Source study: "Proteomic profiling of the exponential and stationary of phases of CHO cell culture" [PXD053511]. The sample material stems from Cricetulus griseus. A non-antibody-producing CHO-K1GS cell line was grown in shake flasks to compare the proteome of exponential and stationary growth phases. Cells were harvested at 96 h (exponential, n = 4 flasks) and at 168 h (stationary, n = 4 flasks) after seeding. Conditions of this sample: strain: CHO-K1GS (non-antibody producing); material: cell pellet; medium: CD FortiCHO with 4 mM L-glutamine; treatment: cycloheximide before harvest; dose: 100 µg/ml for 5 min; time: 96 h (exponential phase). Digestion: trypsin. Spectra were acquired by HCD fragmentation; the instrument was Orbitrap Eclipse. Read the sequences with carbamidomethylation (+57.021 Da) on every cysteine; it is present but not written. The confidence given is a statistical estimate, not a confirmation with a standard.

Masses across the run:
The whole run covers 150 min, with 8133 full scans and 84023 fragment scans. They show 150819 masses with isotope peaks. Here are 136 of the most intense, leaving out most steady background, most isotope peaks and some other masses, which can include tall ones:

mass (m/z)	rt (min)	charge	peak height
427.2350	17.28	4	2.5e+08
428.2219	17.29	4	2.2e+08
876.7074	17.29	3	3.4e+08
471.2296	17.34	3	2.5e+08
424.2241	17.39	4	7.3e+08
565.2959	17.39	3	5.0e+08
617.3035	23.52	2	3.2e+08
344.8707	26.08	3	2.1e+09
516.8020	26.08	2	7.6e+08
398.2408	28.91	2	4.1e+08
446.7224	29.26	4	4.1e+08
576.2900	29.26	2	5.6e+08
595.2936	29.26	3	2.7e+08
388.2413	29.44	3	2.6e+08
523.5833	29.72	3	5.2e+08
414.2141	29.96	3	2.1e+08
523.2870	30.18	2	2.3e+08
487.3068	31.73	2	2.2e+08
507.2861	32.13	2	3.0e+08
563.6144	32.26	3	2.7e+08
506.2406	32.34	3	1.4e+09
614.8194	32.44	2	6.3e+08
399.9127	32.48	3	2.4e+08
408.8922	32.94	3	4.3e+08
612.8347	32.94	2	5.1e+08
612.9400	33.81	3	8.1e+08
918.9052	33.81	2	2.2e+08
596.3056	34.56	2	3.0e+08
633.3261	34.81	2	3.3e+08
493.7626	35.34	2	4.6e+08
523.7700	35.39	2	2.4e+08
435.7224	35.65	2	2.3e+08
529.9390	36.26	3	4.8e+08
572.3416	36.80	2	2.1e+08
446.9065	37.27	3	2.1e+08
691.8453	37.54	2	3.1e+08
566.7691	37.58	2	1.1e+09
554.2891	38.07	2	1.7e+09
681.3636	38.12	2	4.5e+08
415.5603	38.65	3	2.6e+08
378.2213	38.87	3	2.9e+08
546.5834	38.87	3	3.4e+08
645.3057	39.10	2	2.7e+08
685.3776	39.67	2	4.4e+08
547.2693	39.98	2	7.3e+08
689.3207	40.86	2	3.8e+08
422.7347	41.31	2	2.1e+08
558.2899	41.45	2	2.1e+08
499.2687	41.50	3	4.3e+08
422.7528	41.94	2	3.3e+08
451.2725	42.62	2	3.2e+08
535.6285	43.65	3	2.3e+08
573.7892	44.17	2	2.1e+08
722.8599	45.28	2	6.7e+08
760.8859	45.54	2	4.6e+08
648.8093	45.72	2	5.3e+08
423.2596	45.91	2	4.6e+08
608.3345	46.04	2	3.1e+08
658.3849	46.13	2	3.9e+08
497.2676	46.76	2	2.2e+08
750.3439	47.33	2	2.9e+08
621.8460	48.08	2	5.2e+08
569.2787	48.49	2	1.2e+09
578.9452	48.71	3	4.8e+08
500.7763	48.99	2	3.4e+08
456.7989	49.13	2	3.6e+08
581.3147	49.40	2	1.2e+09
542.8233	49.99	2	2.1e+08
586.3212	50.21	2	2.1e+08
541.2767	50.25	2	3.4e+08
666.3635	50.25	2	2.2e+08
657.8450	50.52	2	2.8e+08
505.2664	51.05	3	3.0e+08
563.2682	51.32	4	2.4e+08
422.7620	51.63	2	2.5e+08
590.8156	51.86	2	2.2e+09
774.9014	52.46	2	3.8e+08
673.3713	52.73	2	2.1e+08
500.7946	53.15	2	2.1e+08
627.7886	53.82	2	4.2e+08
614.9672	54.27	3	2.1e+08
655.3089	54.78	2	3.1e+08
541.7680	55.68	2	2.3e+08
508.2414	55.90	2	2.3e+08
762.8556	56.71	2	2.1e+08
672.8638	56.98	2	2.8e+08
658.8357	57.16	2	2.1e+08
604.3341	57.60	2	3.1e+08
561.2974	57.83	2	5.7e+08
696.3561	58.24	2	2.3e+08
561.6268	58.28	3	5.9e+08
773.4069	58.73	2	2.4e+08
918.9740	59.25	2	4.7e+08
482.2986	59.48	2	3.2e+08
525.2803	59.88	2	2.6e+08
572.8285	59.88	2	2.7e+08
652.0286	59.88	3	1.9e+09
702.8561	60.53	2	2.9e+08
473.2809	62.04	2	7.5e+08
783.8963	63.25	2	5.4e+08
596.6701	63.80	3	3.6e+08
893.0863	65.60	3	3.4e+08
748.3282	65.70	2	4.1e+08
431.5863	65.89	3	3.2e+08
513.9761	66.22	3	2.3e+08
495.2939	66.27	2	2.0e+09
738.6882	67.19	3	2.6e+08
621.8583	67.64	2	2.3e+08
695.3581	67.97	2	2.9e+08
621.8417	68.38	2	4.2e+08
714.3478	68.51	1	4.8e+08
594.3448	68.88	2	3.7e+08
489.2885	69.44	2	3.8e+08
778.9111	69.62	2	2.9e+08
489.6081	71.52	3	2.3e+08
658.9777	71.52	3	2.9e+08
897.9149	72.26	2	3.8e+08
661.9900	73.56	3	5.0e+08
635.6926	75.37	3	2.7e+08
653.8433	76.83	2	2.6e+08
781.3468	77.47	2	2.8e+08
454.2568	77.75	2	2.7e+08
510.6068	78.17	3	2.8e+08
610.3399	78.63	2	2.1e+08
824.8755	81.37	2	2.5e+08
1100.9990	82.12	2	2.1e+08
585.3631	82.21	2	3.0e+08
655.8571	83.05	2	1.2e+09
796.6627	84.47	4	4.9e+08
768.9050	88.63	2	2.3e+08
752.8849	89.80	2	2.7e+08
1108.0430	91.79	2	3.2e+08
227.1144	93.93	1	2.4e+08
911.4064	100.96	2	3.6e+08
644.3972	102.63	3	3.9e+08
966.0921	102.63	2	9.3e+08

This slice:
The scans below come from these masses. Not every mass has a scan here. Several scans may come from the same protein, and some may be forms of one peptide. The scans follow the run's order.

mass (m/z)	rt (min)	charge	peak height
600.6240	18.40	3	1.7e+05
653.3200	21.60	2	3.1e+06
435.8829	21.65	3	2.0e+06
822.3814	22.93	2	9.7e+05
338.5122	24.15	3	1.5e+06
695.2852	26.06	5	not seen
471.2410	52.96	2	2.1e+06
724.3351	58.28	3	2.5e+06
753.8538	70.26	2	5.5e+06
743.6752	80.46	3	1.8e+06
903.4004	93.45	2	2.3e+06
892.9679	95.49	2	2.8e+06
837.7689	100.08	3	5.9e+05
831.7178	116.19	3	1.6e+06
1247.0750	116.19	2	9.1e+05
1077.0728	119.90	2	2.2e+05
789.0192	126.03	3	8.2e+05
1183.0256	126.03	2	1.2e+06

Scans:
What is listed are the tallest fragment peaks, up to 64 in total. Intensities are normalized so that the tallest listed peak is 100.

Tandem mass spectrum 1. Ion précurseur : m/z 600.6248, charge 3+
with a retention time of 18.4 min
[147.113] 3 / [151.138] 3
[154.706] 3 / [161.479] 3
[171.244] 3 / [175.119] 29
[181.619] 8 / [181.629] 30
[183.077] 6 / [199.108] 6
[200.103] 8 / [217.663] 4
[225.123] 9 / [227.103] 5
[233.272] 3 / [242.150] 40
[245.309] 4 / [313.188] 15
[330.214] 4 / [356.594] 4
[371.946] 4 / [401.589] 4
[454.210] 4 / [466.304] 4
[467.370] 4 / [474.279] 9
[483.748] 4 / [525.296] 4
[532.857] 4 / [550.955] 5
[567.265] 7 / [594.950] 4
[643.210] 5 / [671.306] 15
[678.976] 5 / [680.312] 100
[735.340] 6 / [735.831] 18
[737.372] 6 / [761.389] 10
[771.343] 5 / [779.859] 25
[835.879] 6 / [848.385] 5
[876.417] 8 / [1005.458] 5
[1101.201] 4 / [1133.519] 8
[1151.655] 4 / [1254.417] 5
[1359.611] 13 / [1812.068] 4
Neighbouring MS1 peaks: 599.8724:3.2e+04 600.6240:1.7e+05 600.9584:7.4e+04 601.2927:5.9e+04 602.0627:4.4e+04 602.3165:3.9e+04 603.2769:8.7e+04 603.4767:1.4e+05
Top hit: LQAQPEGAEDGTEGGGKR
Probability correct: 0.99
Protein: tRNA (cytosine(34)-C(5))-methyltransferase (Nsun2, A0A8C2LF44)
Peaks accounted for: 680.312 y14²⁺ | 242.150 b2 | 175.119 y1 | 779.859 y16²⁺ | 735.831 y15-NH3²⁺ | 313.188 b3 | 671.306 y14-H2O²⁺ | 1359.611 y14 | 761.389 y8 | 225.123 b2-NH3 | 474.279 y5 | 1133.519 y12 | 876.417 y9 | 200.103 int. QA | 567.265 y12²⁺ | 735.340 y15-H2O²⁺ | 199.108 int. PE-CO | 771.343 y16-NH3²⁺ | 227.103 int. PE | 1005.458 y10 | 594.950 p-NH3³⁺

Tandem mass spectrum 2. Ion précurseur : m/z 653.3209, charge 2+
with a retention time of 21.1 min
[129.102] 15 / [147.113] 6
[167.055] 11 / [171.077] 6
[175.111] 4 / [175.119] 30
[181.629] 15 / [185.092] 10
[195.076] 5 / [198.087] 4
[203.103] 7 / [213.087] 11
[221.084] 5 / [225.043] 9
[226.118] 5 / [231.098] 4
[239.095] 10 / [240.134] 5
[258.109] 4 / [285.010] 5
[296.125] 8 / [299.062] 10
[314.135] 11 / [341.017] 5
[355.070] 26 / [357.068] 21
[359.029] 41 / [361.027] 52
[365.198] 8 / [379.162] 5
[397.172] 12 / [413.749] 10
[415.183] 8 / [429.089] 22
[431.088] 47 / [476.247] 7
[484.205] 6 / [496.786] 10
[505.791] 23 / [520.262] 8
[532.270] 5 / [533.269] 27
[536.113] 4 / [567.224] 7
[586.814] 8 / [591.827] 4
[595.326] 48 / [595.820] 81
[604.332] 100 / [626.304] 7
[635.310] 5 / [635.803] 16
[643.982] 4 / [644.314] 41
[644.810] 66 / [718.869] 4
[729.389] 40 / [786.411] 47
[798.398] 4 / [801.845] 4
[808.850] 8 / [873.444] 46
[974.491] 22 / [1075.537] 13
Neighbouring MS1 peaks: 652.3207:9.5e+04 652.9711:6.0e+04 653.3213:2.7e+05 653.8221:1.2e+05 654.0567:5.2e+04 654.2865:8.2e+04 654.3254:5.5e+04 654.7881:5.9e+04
Top hit: ETTTSGPVGATER
Probability correct: 0.99
Protein: tRNA (cytosine(34)-C(5))-methyltransferase (Nsun2, A0A8C2LF44)
Peaks accounted for: 644.810 p-NH3²⁺ | 786.411 y8 | 873.444 y9 | 644.314 p-H2O²⁺ | 729.389 y7 | 175.119 y1 | 533.269 y5 | 974.491 y10 | 1075.537 y11 | 314.135 b3-H2O | 213.087 b2-H2O | 415.183 b4-H2O | 365.198 y7²⁺ | 476.247 y4 | 203.103 a2 | 231.098 b2

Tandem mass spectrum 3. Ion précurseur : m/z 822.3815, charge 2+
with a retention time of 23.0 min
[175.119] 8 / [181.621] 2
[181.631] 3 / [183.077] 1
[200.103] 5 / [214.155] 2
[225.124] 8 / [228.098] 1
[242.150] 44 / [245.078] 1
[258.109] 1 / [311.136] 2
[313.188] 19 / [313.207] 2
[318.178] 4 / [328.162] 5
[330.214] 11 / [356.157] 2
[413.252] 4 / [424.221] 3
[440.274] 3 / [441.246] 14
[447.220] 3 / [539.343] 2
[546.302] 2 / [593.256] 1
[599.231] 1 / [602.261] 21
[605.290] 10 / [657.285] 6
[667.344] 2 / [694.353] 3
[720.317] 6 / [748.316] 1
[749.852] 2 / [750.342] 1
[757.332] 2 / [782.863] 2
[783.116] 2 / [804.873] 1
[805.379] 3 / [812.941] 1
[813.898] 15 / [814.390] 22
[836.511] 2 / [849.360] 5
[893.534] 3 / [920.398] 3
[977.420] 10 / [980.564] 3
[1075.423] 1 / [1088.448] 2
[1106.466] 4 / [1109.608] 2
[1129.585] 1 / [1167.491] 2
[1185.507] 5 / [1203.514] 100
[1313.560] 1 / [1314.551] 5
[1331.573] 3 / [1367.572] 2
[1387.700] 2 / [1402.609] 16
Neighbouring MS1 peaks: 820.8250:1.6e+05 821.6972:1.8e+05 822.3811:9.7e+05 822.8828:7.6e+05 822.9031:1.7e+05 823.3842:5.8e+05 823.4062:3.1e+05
Relative to scan 1, the neutral mass is about 156.10 Da lighter. The peaks in common include that scan's b2 and b3. Moved by the same mass: scan 1's y5 to 318.178 (y4 here), y8 to 605.290 (y7 here), y9 to 720.317 (y8 here), y10 to 849.360 (y9 here), y12 to 977.420 (y11 here).
Top hit: LQAQPEGAEDGTEGGGK
Probability correct: 0.99
Protein: tRNA (cytosine(34)-C(5))-methyltransferase (Nsun2, A0A8C2LF44)
Peaks accounted for: 1203.514 y13 | 242.150 b2 | 602.261 y13²⁺ | 313.188 b3 | 1402.609 y15 | 441.246 b4 | 977.420 y11 | 605.290 y7 | 225.124 b2-NH3 | 657.285 y14-H2O²⁺ | 720.317 y8 | 328.162 int. QAQ | 1314.551 y14-NH3 | 200.103 int. QA | 849.360 y9 | 1185.507 y13-H2O | 318.178 y4 | 413.252 a4 | 1106.466 y12 | 1331.573 y14 | 920.398 y10 | 447.220 y5 | 424.221 b4-NH3 | 214.155 a2 | 667.344 b6 | 1088.448 y12-H2O | 757.332 y16-NH3²⁺ | 258.109 int. EGA | 599.231 int. PEGAED | 593.256 y13-H2O²⁺ | 245.078 int. ED | 1313.560 y14-H2O

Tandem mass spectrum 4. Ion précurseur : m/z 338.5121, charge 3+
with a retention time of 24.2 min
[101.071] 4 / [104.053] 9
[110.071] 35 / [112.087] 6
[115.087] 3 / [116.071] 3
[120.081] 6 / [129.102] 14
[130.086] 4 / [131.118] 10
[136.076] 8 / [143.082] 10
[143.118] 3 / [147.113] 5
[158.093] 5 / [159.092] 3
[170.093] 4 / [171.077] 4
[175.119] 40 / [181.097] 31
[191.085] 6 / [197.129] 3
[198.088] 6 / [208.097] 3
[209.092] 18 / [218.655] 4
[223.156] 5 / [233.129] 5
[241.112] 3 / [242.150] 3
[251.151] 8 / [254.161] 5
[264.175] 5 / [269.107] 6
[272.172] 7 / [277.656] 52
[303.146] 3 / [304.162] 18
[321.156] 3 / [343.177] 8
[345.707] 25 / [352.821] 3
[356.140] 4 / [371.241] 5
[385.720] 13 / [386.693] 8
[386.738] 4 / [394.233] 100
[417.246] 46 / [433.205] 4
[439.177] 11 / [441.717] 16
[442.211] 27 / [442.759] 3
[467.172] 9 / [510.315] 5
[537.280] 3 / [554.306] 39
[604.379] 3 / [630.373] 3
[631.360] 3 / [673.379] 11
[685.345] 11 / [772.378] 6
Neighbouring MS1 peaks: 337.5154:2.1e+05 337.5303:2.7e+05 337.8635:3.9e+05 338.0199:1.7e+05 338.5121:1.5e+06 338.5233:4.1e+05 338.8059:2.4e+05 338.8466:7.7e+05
Top hit: LQSMHLER
Probability correct: 0.99
Protein: tRNA (cytosine(34)-C(5))-methyltransferase (Nsun2, A0A8C2LF44)
Peaks accounted for: 277.656 y4²⁺ | 417.246 y3 | 175.119 y1 | 554.306 y4 | 110.071 immonium H | 442.211 b4-H2O | 304.162 y2 | 441.717 y7-H2O²⁺ | 685.345 y5 | 104.053 immonium M | 251.151 int. HL | 386.693 y6²⁺ | 343.177 y5²⁺ | 772.378 y6 | 269.107 int. MH | 112.087 immonium R-NH3 | 158.093 y1-NH3 | 223.156 int. HL-CO | 101.071 immonium Q | 356.140 int. SMH | 242.150 b2 | 537.280 y4-NH3 | 241.112 int. MH-CO

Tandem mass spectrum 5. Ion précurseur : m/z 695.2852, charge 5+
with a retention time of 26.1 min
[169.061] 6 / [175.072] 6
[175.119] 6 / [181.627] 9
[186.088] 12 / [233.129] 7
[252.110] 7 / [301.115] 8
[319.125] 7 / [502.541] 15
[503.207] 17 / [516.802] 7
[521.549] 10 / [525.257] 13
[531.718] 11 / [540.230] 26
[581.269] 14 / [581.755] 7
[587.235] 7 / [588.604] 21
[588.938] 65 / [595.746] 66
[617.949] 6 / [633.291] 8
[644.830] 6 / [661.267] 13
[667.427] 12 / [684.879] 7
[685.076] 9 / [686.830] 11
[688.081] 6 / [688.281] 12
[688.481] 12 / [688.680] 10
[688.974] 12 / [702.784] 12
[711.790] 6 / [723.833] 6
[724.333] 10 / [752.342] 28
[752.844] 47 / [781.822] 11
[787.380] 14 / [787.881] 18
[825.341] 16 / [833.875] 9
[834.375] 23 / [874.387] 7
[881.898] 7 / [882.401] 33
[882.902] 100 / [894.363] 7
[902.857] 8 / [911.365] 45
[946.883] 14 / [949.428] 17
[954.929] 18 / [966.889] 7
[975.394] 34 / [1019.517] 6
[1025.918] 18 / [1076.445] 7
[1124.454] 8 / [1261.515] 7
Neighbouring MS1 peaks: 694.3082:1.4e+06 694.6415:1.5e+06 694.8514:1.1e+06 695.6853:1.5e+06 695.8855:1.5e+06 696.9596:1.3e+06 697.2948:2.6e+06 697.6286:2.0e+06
Top hit: NHGDHSELDGQMTTGAGDSEATHTENTECNEK
Probability correct: 0.90
Protein: tRNA (cytosine(34)-C(5))-methyltransferase (Nsun2, A0A8C2LF44)
Peaks accounted for: 595.746 b11²⁺ | 911.365 y16²⁺ | 975.394 y18²⁺ | 1025.918 y19²⁺ | 503.207 b9²⁺ | 825.341 y14²⁺ | 946.883 y17²⁺ | 661.267 b12²⁺ | 186.088 int. GAG | 702.784 b13-H2O²⁺ | 531.718 b10²⁺ | 781.822 y13²⁺ | 521.549 y13³⁺ | 301.115 int. DGQ | 902.857 y16-NH3²⁺ | 1124.454 y9 | 966.889 y18-NH3²⁺ | 1261.515 y10 | 252.110 b2 | 587.235 b11-NH3²⁺ | 894.363 y7 | 1076.445 y20²⁺ | 711.790 b13²⁺

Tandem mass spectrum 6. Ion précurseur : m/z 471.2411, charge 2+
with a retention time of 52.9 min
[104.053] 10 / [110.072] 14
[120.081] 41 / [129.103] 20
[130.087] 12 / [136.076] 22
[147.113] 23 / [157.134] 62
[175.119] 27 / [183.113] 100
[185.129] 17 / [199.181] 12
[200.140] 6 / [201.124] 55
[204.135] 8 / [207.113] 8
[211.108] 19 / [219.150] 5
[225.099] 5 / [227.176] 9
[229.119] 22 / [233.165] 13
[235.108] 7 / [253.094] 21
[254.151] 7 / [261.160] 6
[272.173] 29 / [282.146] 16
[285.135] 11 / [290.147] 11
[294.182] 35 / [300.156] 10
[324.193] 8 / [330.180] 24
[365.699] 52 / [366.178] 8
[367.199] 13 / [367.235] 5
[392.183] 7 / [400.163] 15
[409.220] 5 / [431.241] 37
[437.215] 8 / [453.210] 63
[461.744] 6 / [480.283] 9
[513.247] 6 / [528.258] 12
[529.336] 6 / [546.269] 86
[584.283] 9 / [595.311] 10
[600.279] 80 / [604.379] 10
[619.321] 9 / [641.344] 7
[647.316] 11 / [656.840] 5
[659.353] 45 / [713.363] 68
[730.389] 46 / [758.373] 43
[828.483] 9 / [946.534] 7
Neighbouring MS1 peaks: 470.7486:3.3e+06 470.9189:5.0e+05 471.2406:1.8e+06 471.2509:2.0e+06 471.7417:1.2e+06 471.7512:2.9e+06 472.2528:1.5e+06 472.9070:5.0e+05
Top hit: EVLFYDR
Probability correct: 0.99
Protein: tRNA (cytosine(34)-C(5))-methyltransferase (Nsun2, A0A8C2LF44)
Peaks accounted for: 600.279 y4 | 713.363 y5 | 453.210 y3 | 201.124 a2 | 120.081 immonium F | 175.119 y1 | 229.119 b2 | 136.076 immonium Y | 211.108 b2-H2O | 290.147 y2 | 324.193 b3-H2O
Looks chimeric with: AIYDIYGK (2+), giving 147.113 y1 | 185.129 b2 | 204.135 y2 | 367.199 y3 | 480.283 y4 | 595.311 y5 | 758.373 y6

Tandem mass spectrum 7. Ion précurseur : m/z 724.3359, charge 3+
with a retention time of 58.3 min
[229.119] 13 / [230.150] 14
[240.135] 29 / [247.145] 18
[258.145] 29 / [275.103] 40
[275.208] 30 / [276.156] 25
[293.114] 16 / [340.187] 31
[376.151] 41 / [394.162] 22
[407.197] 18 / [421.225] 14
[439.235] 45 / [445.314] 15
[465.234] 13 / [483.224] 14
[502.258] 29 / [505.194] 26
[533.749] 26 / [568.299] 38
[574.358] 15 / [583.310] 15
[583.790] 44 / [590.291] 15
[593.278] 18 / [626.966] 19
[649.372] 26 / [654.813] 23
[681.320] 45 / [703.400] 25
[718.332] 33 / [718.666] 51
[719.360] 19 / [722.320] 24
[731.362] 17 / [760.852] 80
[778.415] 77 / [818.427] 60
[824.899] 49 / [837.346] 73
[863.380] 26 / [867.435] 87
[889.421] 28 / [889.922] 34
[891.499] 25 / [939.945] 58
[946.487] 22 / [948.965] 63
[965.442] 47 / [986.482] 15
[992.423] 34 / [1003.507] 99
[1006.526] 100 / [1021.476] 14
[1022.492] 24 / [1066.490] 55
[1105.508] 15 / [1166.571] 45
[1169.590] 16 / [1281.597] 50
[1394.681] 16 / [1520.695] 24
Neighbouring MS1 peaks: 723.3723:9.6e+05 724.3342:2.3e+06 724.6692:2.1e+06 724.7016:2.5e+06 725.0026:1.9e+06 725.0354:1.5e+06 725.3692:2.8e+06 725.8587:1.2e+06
Top hit: [Acetyl]-SYTEKPDEITKDEWMEK
Probability correct: 0.99
Protein: GID complex subunit 8 (Gid8, G3HGX7)
Peaks accounted for: 760.852 y12²⁺ | 837.346 y6 | 939.945 y15²⁺ | 1066.490 y8 | 718.666 p-NH3³⁺ | 824.899 y13²⁺ | 965.442 y7 | 681.320 y16³⁺ | 376.151 b3-H2O | 275.103 b2-H2O | 992.423 b8 | 889.922 y14²⁺ M+1 | 718.332 p-H2O³⁺ | 258.145 y2-H2O | 889.421 y14²⁺ | 863.380 b7 | 505.194 b4-H2O | 533.749 y8²⁺ | 276.156 y2 | 722.320 y5 | 1520.695 y12 | 654.813 y10²⁺ | 394.162 b3 | 626.966 y15³⁺ | 407.197 y3 | 593.278 y4 | 293.114 b2 | 1105.508 b9 | 590.291 y9²⁺ | 483.224 y7²⁺ | 230.150 int. TK | 1021.476 y16²⁺

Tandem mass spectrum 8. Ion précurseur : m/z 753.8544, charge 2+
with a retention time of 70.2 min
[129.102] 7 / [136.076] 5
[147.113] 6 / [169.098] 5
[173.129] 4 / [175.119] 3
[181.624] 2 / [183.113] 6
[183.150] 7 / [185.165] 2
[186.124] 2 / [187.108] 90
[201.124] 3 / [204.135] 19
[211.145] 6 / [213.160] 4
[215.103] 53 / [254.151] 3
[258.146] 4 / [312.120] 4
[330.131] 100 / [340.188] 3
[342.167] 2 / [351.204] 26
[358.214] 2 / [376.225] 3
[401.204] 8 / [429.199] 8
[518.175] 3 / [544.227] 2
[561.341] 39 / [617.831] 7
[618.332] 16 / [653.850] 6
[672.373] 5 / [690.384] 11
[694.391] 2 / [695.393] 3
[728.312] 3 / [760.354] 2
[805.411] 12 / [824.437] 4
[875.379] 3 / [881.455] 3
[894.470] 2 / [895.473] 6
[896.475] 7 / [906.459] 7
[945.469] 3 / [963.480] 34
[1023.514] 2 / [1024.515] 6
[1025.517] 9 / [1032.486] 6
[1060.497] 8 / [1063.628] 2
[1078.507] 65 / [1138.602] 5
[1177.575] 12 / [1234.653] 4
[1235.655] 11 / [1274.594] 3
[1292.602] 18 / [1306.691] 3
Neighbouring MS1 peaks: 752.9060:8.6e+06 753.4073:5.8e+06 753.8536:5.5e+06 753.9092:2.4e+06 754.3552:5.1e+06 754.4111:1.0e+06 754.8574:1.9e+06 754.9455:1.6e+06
Top hit: DVDVDGTDEPIFGK
Probability correct: 0.99
Protein: Exosome RNA helicase MTR4 (Mtrex, A0A061ICN7)
Peaks accounted for: 330.131 b3 | 187.108 a2 | 1078.507 y10 | 215.103 b2 | 561.341 y5 | 963.480 y9 | 351.204 y3 | 204.135 y2 | 1292.602 y12 | 805.411 y7 | 1177.575 y11 | 690.384 y6 | 1060.497 y10-H2O | 401.204 a4 | 429.199 b4 | 183.150 int. PI-CO | 129.102 y1-H2O | 906.459 y8 | 211.145 int. PI | 147.113 y1 | 672.373 y6-H2O | 312.120 b3-H2O | 945.469 y9-H2O | 1274.594 y12-H2O | 340.188 int. EPI | 186.124 y2-H2O | 358.214 int. PIF | 544.227 b5

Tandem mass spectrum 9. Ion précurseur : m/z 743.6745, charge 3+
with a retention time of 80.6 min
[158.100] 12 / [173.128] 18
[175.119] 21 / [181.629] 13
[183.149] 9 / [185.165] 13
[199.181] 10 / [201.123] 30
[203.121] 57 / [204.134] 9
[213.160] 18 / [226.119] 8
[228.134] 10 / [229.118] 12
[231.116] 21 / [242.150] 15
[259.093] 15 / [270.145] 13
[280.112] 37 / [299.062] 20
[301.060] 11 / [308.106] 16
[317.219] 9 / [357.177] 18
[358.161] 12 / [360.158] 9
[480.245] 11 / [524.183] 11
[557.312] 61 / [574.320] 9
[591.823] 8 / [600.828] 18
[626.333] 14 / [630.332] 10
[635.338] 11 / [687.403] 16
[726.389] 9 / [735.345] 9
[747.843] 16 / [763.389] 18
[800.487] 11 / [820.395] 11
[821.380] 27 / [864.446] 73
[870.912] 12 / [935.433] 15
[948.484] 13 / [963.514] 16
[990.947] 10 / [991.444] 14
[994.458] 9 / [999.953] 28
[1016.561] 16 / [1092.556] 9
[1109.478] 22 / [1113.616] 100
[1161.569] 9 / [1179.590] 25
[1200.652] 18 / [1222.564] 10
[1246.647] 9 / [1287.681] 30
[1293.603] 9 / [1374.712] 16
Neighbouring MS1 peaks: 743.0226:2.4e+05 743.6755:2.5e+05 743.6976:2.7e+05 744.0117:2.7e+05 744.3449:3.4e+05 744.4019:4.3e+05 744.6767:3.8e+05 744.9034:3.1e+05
Top hit: MVEEVFSNAIDCLSDEDKK
Probability correct: 0.99
Protein: Exosome RNA helicase MTR4 (Mtrex, A0A061ICN7)
Peaks accounted for: 203.121 a2 | 999.953 y17²⁺ | 821.380 y14²⁺ | 1109.478 y9 | 231.116 b2 | 747.843 y13²⁺ | 935.433 y16²⁺ | 991.444 y17-NH3²⁺ | 358.161 int. VEE | 870.912 y15²⁺ | 1222.564 y10 | 990.947 y17-H2O²⁺ | 994.458 y8 | 735.345 b6 | 1293.603 y11 | 360.158 b3

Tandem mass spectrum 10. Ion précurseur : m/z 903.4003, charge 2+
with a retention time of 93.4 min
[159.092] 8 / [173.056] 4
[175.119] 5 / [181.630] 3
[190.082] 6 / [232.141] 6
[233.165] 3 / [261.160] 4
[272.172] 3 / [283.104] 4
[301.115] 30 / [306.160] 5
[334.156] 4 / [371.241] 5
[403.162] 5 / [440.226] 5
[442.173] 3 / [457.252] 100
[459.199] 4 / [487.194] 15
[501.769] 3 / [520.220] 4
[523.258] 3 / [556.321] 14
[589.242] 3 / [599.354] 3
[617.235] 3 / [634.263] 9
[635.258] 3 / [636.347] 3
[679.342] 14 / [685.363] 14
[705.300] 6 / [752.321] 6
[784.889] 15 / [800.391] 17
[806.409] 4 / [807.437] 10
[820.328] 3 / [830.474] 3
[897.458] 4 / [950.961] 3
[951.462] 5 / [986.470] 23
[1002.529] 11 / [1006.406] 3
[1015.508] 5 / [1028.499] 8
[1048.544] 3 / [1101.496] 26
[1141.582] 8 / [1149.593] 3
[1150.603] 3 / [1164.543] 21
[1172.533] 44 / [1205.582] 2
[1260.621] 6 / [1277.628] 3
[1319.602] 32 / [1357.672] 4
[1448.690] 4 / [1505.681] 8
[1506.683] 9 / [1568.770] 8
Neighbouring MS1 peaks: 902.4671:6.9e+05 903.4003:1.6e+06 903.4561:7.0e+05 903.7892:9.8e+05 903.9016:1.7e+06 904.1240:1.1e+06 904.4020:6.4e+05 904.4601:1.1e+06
Top hit: DGQWFADWDEVPQGR
Probability correct: 0.99
Protein: tRNA (cytosine(34)-C(5))-methyltransferase (Nsun2, A0A8C2LF44)
Peaks accounted for: 457.252 y4 | 1172.533 y10 | 1319.602 y11 | 301.115 b3 | 1101.496 y9 | 986.470 y8 | 800.391 y7 | 487.194 b4 | 556.321 y5 | 685.363 y6 | 1506.683 y12 M+1 | 634.263 b5 | 1505.681 y12 | 159.092 immonium W | 232.141 y2 | 705.300 b6 | 175.119 y1 | 306.160 int. WF-CO | 440.226 y4-NH3 | 173.056 b2 | 459.199 a4 | 520.220 int. WFAD | 283.104 b3-H2O | 334.156 int. WF | 617.235 b5-NH3 | 820.328 b7 | 1006.406 b8

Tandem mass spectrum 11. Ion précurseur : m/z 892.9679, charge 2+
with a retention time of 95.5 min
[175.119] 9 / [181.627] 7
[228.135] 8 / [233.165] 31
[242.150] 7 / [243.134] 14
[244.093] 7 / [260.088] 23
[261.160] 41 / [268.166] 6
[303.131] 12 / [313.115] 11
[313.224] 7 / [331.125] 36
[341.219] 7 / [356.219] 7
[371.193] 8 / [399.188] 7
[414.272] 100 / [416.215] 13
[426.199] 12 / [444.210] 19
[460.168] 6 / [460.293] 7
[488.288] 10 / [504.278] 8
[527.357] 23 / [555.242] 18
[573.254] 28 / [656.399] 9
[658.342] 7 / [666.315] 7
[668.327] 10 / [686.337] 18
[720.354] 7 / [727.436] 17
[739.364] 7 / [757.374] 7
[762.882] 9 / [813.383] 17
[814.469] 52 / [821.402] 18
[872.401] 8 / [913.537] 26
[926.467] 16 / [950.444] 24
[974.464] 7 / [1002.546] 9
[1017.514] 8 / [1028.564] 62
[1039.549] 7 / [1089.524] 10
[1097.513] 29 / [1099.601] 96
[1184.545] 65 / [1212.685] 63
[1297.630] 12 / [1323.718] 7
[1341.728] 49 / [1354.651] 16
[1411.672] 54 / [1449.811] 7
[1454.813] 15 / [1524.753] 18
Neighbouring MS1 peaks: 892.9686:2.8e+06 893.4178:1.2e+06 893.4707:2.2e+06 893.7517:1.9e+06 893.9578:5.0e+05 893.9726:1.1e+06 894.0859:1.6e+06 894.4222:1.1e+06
Top hit: SDGALELADVSAELPGLK
Probability correct: 0.99
Protein: tRNA (cytosine(34)-C(5))-methyltransferase (Nsun2, A0A8C2LF44)
Peaks accounted for: 414.272 y4 | 1099.601 y11 | 1212.685 y12 | 1028.564 y10 | 814.469 y8 | 1341.728 y13 | 331.125 b4 | 573.254 b6 | 913.537 y9 | 527.357 y5 | 260.088 b3 | 444.210 b5 | 555.242 b6-H2O | 686.337 b7 | 727.436 y7 | 1454.813 y14 | 243.134 int. LE | 416.215 a5 | 426.199 b5-H2O | 303.131 a4 | 313.115 b4-H2O | 668.327 b7-H2O | 656.399 y6 | 872.401 b9 | 371.193 int. GALE | 356.219 int. LEL | 244.093 int. DGA | 658.342 a7 | 757.374 b8 | 242.150 int. GAL | 1323.718 y13-H2O | 739.364 b8-H2O | 268.166 int. LPG
Looks chimeric with: AVEFQEAQAYADDNSLLFMETSAK (3+), giving 666.315 y6 | 813.383 y7 | 926.467 y8 | 974.464 b9 | 1039.549 y9

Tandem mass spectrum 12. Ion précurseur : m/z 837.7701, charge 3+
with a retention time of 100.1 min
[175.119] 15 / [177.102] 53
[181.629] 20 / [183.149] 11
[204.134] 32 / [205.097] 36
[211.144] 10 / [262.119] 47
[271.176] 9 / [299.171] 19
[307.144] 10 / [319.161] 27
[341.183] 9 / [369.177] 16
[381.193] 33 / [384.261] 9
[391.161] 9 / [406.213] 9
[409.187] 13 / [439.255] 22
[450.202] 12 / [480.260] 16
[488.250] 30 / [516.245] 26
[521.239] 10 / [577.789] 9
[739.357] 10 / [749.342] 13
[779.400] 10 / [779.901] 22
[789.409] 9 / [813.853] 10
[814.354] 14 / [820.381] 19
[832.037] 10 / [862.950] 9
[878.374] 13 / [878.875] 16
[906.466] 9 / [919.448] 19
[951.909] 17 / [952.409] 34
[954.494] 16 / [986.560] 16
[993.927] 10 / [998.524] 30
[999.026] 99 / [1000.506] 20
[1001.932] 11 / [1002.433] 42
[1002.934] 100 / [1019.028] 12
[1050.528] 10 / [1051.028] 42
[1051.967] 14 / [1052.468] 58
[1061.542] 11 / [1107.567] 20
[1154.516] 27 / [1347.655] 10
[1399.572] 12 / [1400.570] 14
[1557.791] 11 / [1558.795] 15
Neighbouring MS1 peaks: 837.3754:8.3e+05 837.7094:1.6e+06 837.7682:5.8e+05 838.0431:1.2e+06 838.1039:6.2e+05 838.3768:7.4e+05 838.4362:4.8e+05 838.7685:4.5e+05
Top hit: FPDGVPLLDPIDDMGIQDQGLKK
Probability correct: 0.60
Protein: Exosome RNA helicase MTR4 (Mtrex, A0A061ICN7), if the peptide is right
Peaks accounted for: 998.524 y18²⁺ | 488.250 a5 | 516.245 b5 | 954.494 b9 | 986.560 y9 | 1558.795 y14 M+1 | 1557.791 y14 | 1347.655 y12 | 779.400 y14²⁺

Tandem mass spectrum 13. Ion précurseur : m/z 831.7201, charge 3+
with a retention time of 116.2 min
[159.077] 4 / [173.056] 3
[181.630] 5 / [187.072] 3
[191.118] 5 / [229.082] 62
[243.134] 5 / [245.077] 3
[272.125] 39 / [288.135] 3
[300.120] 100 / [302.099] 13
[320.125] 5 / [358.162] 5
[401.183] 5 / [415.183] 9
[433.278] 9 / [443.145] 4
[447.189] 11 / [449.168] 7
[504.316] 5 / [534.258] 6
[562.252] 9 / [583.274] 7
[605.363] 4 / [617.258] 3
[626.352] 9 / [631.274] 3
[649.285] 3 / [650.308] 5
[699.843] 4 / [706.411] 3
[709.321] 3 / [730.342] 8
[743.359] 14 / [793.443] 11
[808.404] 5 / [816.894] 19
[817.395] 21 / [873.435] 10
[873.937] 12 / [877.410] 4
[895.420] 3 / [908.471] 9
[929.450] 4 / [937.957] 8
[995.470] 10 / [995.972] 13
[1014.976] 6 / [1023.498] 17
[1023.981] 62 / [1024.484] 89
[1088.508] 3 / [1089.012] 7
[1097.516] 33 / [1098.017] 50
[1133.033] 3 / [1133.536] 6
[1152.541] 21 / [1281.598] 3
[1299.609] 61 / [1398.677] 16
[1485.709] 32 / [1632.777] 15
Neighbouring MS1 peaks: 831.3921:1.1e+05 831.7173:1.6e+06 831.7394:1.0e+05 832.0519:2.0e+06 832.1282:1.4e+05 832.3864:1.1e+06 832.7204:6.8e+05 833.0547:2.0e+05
Top hit: [Acetyl]-ADAFGDELFSVFEDDSTTAGTKK
Probability correct: 0.99
Protein: Exosome RNA helicase MTR4 (Mtrex, A0A061ICN7)
Peaks accounted for: 300.120 b3 | 1024.484 y19²⁺ M+1 | 1023.981 y19²⁺ | 229.082 b2 | 1299.609 y12 | 1098.017 y20²⁺ M+1 | 272.125 a3 | 1097.516 y20²⁺ | 1485.709 y14 | 817.395 y15²⁺ M+1 | 1152.541 y11 | 816.894 y15²⁺ | 1023.498 y10 | 1398.677 y13 | 1632.777 y15 | 743.359 y14²⁺ | 995.972 y18²⁺ M+1 | 302.099 int. GDE | 873.937 y16²⁺ M+1 | 447.189 b4 | 793.443 y8 | 995.470 y18²⁺ | 873.435 y16²⁺ | 415.183 int. GDEL | 908.471 y9 | 433.278 y4 | 937.957 y17²⁺ | 449.168 int. FGDE | 1089.012 y20-NH3²⁺ | 1014.976 y19-H2O²⁺ | 1133.536 y21²⁺ M+1 | 320.125 int. FGD | 358.162 int. DEL | 243.134 int. EL | 650.308 y12²⁺ | 504.316 y5 | 699.843 y13²⁺ | 605.363 y6 | 929.450 y17-NH3²⁺ | 159.077 int. GT | 706.411 y7 | 245.077 int. DE | 1281.598 y12-H2O | 1088.508 y20-H2O²⁺ | 187.072 int. DA | 173.056 int. GD | 1133.033 y21²⁺

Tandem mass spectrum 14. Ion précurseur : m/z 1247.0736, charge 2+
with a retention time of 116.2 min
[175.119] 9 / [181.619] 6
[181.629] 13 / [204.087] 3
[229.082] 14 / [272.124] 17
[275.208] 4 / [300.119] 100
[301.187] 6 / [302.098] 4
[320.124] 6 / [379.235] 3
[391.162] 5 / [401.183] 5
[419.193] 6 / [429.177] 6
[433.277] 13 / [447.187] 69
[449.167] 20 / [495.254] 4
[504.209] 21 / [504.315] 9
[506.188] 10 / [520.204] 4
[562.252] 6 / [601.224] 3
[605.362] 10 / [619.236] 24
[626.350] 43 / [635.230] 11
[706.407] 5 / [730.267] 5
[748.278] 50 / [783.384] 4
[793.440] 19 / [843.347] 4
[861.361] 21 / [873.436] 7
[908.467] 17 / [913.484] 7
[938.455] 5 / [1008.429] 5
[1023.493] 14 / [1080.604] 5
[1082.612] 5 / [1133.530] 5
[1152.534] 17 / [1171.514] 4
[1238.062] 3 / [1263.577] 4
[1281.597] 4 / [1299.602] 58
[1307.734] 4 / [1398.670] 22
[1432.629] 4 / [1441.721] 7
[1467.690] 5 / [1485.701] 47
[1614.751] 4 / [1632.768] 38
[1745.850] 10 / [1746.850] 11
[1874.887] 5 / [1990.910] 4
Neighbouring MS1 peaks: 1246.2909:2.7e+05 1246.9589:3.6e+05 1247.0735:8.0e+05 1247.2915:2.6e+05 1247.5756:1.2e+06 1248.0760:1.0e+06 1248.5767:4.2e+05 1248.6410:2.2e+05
The same neutral mass as scan 13, in a different charge state and at about the same time. The peaks in common include scan 13's y9, y10, y11, y12, y13, y14, y15 and y16²⁺.
Top hit: [Acetyl]-ADAFGDELFSVFEDDSTTAGTKK
Probability correct: 0.99
Protein: Exosome RNA helicase MTR4 (Mtrex, A0A061ICN7)
Peaks accounted for: 300.119 b3 | 447.187 b4 | 1299.602 y12 | 748.278 b7 | 1485.701 y14 | 1632.768 y15 | 619.236 b6 | 1398.670 y13 | 861.361 b8 | 504.209 b5 | 449.167 int. FGDE | 793.440 y8 | 908.467 y9 | 272.124 a3 | 1152.534 y11 | 1023.493 y10 | 229.082 b2 | 433.277 y4 | 1746.850 y16 M+1 | 605.362 y6 | 1745.850 y16 | 504.315 y5 | 873.436 y16²⁺ | 320.124 int. FGD | 429.177 b4-H2O | 419.193 a4 | 1467.690 y14-H2O | 391.162 int. DAFG | 730.267 b7-H2O | 1008.429 b9 | 1874.887 y17 | 706.407 y7 | 1281.597 y12-H2O | 1614.751 y15-H2O | 275.208 y2 | 843.347 b8-H2O | 302.098 int. GDE | 601.224 b6-H2O | 1238.062 p-H2O²⁺

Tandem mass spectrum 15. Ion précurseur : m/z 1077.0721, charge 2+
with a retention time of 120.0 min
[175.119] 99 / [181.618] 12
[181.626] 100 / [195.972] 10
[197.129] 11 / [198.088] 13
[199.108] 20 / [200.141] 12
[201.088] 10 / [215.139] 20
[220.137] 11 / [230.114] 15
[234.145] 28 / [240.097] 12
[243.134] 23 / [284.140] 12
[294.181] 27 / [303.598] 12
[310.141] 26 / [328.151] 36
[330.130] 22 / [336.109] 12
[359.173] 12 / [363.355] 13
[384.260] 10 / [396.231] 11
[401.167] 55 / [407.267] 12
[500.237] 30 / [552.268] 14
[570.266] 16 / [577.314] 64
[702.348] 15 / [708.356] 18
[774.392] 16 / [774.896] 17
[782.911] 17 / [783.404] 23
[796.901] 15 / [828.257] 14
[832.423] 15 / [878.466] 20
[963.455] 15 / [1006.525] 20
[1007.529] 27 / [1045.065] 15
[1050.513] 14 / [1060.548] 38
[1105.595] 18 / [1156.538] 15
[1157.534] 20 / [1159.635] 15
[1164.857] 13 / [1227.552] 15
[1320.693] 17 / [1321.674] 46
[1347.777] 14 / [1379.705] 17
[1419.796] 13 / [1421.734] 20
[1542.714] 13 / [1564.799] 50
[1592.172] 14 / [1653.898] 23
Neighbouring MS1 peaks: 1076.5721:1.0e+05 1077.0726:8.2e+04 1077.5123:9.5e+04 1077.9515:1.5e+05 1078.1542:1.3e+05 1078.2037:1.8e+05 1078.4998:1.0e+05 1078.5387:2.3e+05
Top hit: none found

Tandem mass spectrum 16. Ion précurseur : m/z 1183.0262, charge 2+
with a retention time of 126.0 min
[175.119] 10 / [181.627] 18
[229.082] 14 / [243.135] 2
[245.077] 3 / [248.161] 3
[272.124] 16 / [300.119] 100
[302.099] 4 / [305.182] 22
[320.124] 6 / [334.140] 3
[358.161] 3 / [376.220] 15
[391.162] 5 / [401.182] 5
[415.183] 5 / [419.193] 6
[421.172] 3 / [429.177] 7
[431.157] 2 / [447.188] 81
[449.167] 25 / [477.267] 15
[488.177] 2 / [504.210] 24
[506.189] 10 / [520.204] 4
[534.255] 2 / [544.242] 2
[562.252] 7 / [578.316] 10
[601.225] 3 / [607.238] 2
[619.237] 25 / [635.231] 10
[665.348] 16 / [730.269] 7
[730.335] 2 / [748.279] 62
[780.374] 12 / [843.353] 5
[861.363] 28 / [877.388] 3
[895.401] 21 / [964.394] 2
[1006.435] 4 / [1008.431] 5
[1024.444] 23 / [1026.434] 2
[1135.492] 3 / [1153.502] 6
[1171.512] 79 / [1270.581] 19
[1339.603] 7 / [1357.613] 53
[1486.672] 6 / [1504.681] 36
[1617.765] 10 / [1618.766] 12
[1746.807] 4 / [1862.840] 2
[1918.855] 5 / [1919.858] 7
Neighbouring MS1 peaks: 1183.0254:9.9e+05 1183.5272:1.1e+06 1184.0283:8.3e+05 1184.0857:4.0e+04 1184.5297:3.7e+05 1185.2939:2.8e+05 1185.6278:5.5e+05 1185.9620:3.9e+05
Compared with scan 14, this peptide measures about 128.09 Da lighter. The peaks in common include that scan's b2, b3, b4, b5, b6, b7, b8 and b9. Shifted by that mass: that scan's y4 to 305.182 (y3 here), y5 to 376.220 (y4 here), y6 to 477.267 (y5 here), y7 to 578.316 (y6 here), y8 to 665.348 (y7 here).
Top hit: [Acetyl]-ADAFGDELFSVFEDDSTTAGTK
Probability correct: 0.99
Protein: Exosome RNA helicase MTR4 (Mtrex, A0A061ICN7)
Peaks accounted for: 300.119 b3 | 447.188 b4 | 1171.512 y11 | 748.279 b7 | 1357.613 y13 | 1504.681 y14 | 861.363 b8 | 449.167 int. FGDE | 619.237 b6 | 504.210 b5 | 1024.444 y10 | 305.182 y3 | 895.401 y9 | 1270.581 y12 | 272.124 a3 | 665.348 y7 | 477.267 y5 | 376.220 y4 | 229.082 b2 | 780.374 y8 | 1618.766 y15 M+1 | 1617.765 y15 | 578.316 y6 | 730.269 b7-H2O | 1919.858 y18 M+1 | 429.177 b4-H2O | 1339.603 y13-H2O | 320.124 int. FGD | 1153.502 y11-H2O | 1486.672 y14-H2O | 419.193 a4 | 843.353 b8-H2O | 391.162 int. DAFG | 1918.855 y18 | 1008.431 b9 | 415.183 int. GDEL | 1006.435 y10-H2O | 302.099 int. GDE | 1746.807 y16 | 248.161 y2 | 601.225 b6-H2O | 358.161 int. DEL | 245.077 int. DE | 334.140 int. DAF | 877.388 y9-H2O | 243.135 int. EL

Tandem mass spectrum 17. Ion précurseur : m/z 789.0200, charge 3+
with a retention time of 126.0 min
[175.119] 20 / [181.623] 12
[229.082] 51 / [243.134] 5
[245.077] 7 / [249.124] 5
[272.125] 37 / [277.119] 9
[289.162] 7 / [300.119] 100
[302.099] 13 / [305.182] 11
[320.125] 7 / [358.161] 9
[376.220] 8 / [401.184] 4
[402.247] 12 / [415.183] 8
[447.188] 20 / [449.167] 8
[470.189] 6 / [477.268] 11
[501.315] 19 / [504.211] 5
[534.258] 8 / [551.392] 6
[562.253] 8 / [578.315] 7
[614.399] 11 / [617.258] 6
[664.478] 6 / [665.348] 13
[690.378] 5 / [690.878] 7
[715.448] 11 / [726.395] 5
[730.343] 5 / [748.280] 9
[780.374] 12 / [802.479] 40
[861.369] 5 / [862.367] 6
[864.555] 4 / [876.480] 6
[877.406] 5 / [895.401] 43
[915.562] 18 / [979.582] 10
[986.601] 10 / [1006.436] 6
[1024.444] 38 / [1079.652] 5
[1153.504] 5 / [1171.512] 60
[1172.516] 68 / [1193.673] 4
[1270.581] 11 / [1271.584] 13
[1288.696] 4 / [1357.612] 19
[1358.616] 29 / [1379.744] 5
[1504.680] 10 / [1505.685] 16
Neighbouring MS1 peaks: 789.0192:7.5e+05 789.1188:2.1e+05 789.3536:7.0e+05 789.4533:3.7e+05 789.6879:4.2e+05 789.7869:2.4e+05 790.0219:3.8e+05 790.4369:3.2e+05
The same neutral mass as scan 16, in a different charge state and at about the same time. Shared peaks include that scan's y7, y8, y9, y10, y11, y12, y13 and y14.
Top hit: [Acetyl]-ADAFGDELFSVFEDDSTTAGTK
Probability correct: 0.99
Protein: Exosome RNA helicase MTR4 (Mtrex, A0A061ICN7)
Peaks accounted for: 300.119 b3 | 1172.516 y11 M+1 | 1171.512 y11 | 229.082 b2 | 895.401 y9 | 1024.444 y10 | 272.125 a3 | 1358.616 y13 M+1 | 447.188 b4 | 1357.612 y13 | 1505.685 y14 M+1 | 302.099 int. GDE | 665.348 y7 | 1271.584 y12 M+1 | 780.374 y8 | 477.268 y5 | 1270.581 y12 | 305.182 y3 | 1504.680 y14 | 277.119 int. FE | 748.280 b7 | 358.161 int. DEL | 376.220 y4 | 449.167 int. FGDE | 415.183 int. GDEL | 245.077 int. DE | 578.315 y6 | 320.125 int. FGD | 1006.436 y10-H2O | 249.124 int. FE-CO | 504.211 b5 | 1153.504 y11-H2O | 861.369 b8 | 243.134 int. EL
Looks chimeric with: KPLVIIAEDVDGEALSTLVLNR (3+), giving 175.119 y1 | 289.162 y2 | 402.247 y3 | 501.315 y4 | 551.392 b5 | 614.399 y5 | 664.478 b6 | 715.448 y6 | 802.479 y7 | 864.555 b8 | 915.562 y8 | 979.582 b9 | 986.601 y9 | 1193.673 b11 | 1379.744 b13

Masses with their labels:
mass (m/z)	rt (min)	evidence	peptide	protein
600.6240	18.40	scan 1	LQAQPEGAEDGTEGGGKR	Nsun2
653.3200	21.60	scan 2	ETTTSGPVGATER	Nsun2
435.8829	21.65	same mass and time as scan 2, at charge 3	ETTTSGPVGATER	Nsun2
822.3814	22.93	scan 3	LQAQPEGAEDGTEGGGK	Nsun2
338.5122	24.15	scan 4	LQSMHLER	Nsun2
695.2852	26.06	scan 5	NHGDHSELDGQMTTGAGDSEATHTENTECNEK	Nsun2
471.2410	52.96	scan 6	EVLFYDR	Nsun2
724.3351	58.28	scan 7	[Acetyl]-SYTEKPDEITKDEWMEK	Gid8
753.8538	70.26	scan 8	DVDVDGTDEPIFGK	Mtrex
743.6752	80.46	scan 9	MVEEVFSNAIDCLSDEDKK	Mtrex
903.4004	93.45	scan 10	DGQWFADWDEVPQGR	Nsun2
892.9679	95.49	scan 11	SDGALELADVSAELPGLK	Nsun2
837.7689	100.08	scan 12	FPDGVPLLDPIDDMGIQDQGLKK (uncertain)	Mtrex, if the peptide is right
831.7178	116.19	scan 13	[Acetyl]-ADAFGDELFSVFEDDSTTAGTKK	Mtrex
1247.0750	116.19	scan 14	[Acetyl]-ADAFGDELFSVFEDDSTTAGTKK	Mtrex
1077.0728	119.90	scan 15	unknown	-
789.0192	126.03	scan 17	[Acetyl]-ADAFGDELFSVFEDDSTTAGTK	Mtrex
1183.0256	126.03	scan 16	[Acetyl]-ADAFGDELFSVFEDDSTTAGTK	Mtrex

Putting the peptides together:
- Scans 1, 2, 3, 4, 5, 6, 10 and 11: 8 peptides of tRNA (cytosine(34)-C(5))-methyltransferase (Nsun2, A0A8C2LF44). These scans cover residues 10-27, 256-262, 337-354, 368-382, 399-406 and 449-493 of its 754 residues.
- Scans 8, 9, 13, 14, 16 and 17: 4 peptides of Exosome RNA helicase MTR4 (Mtrex, A0A061ICN7). These scans cover residues 2-24, 64-77 and 418-436 of its 1041 residues. Scan 12 may belong here too.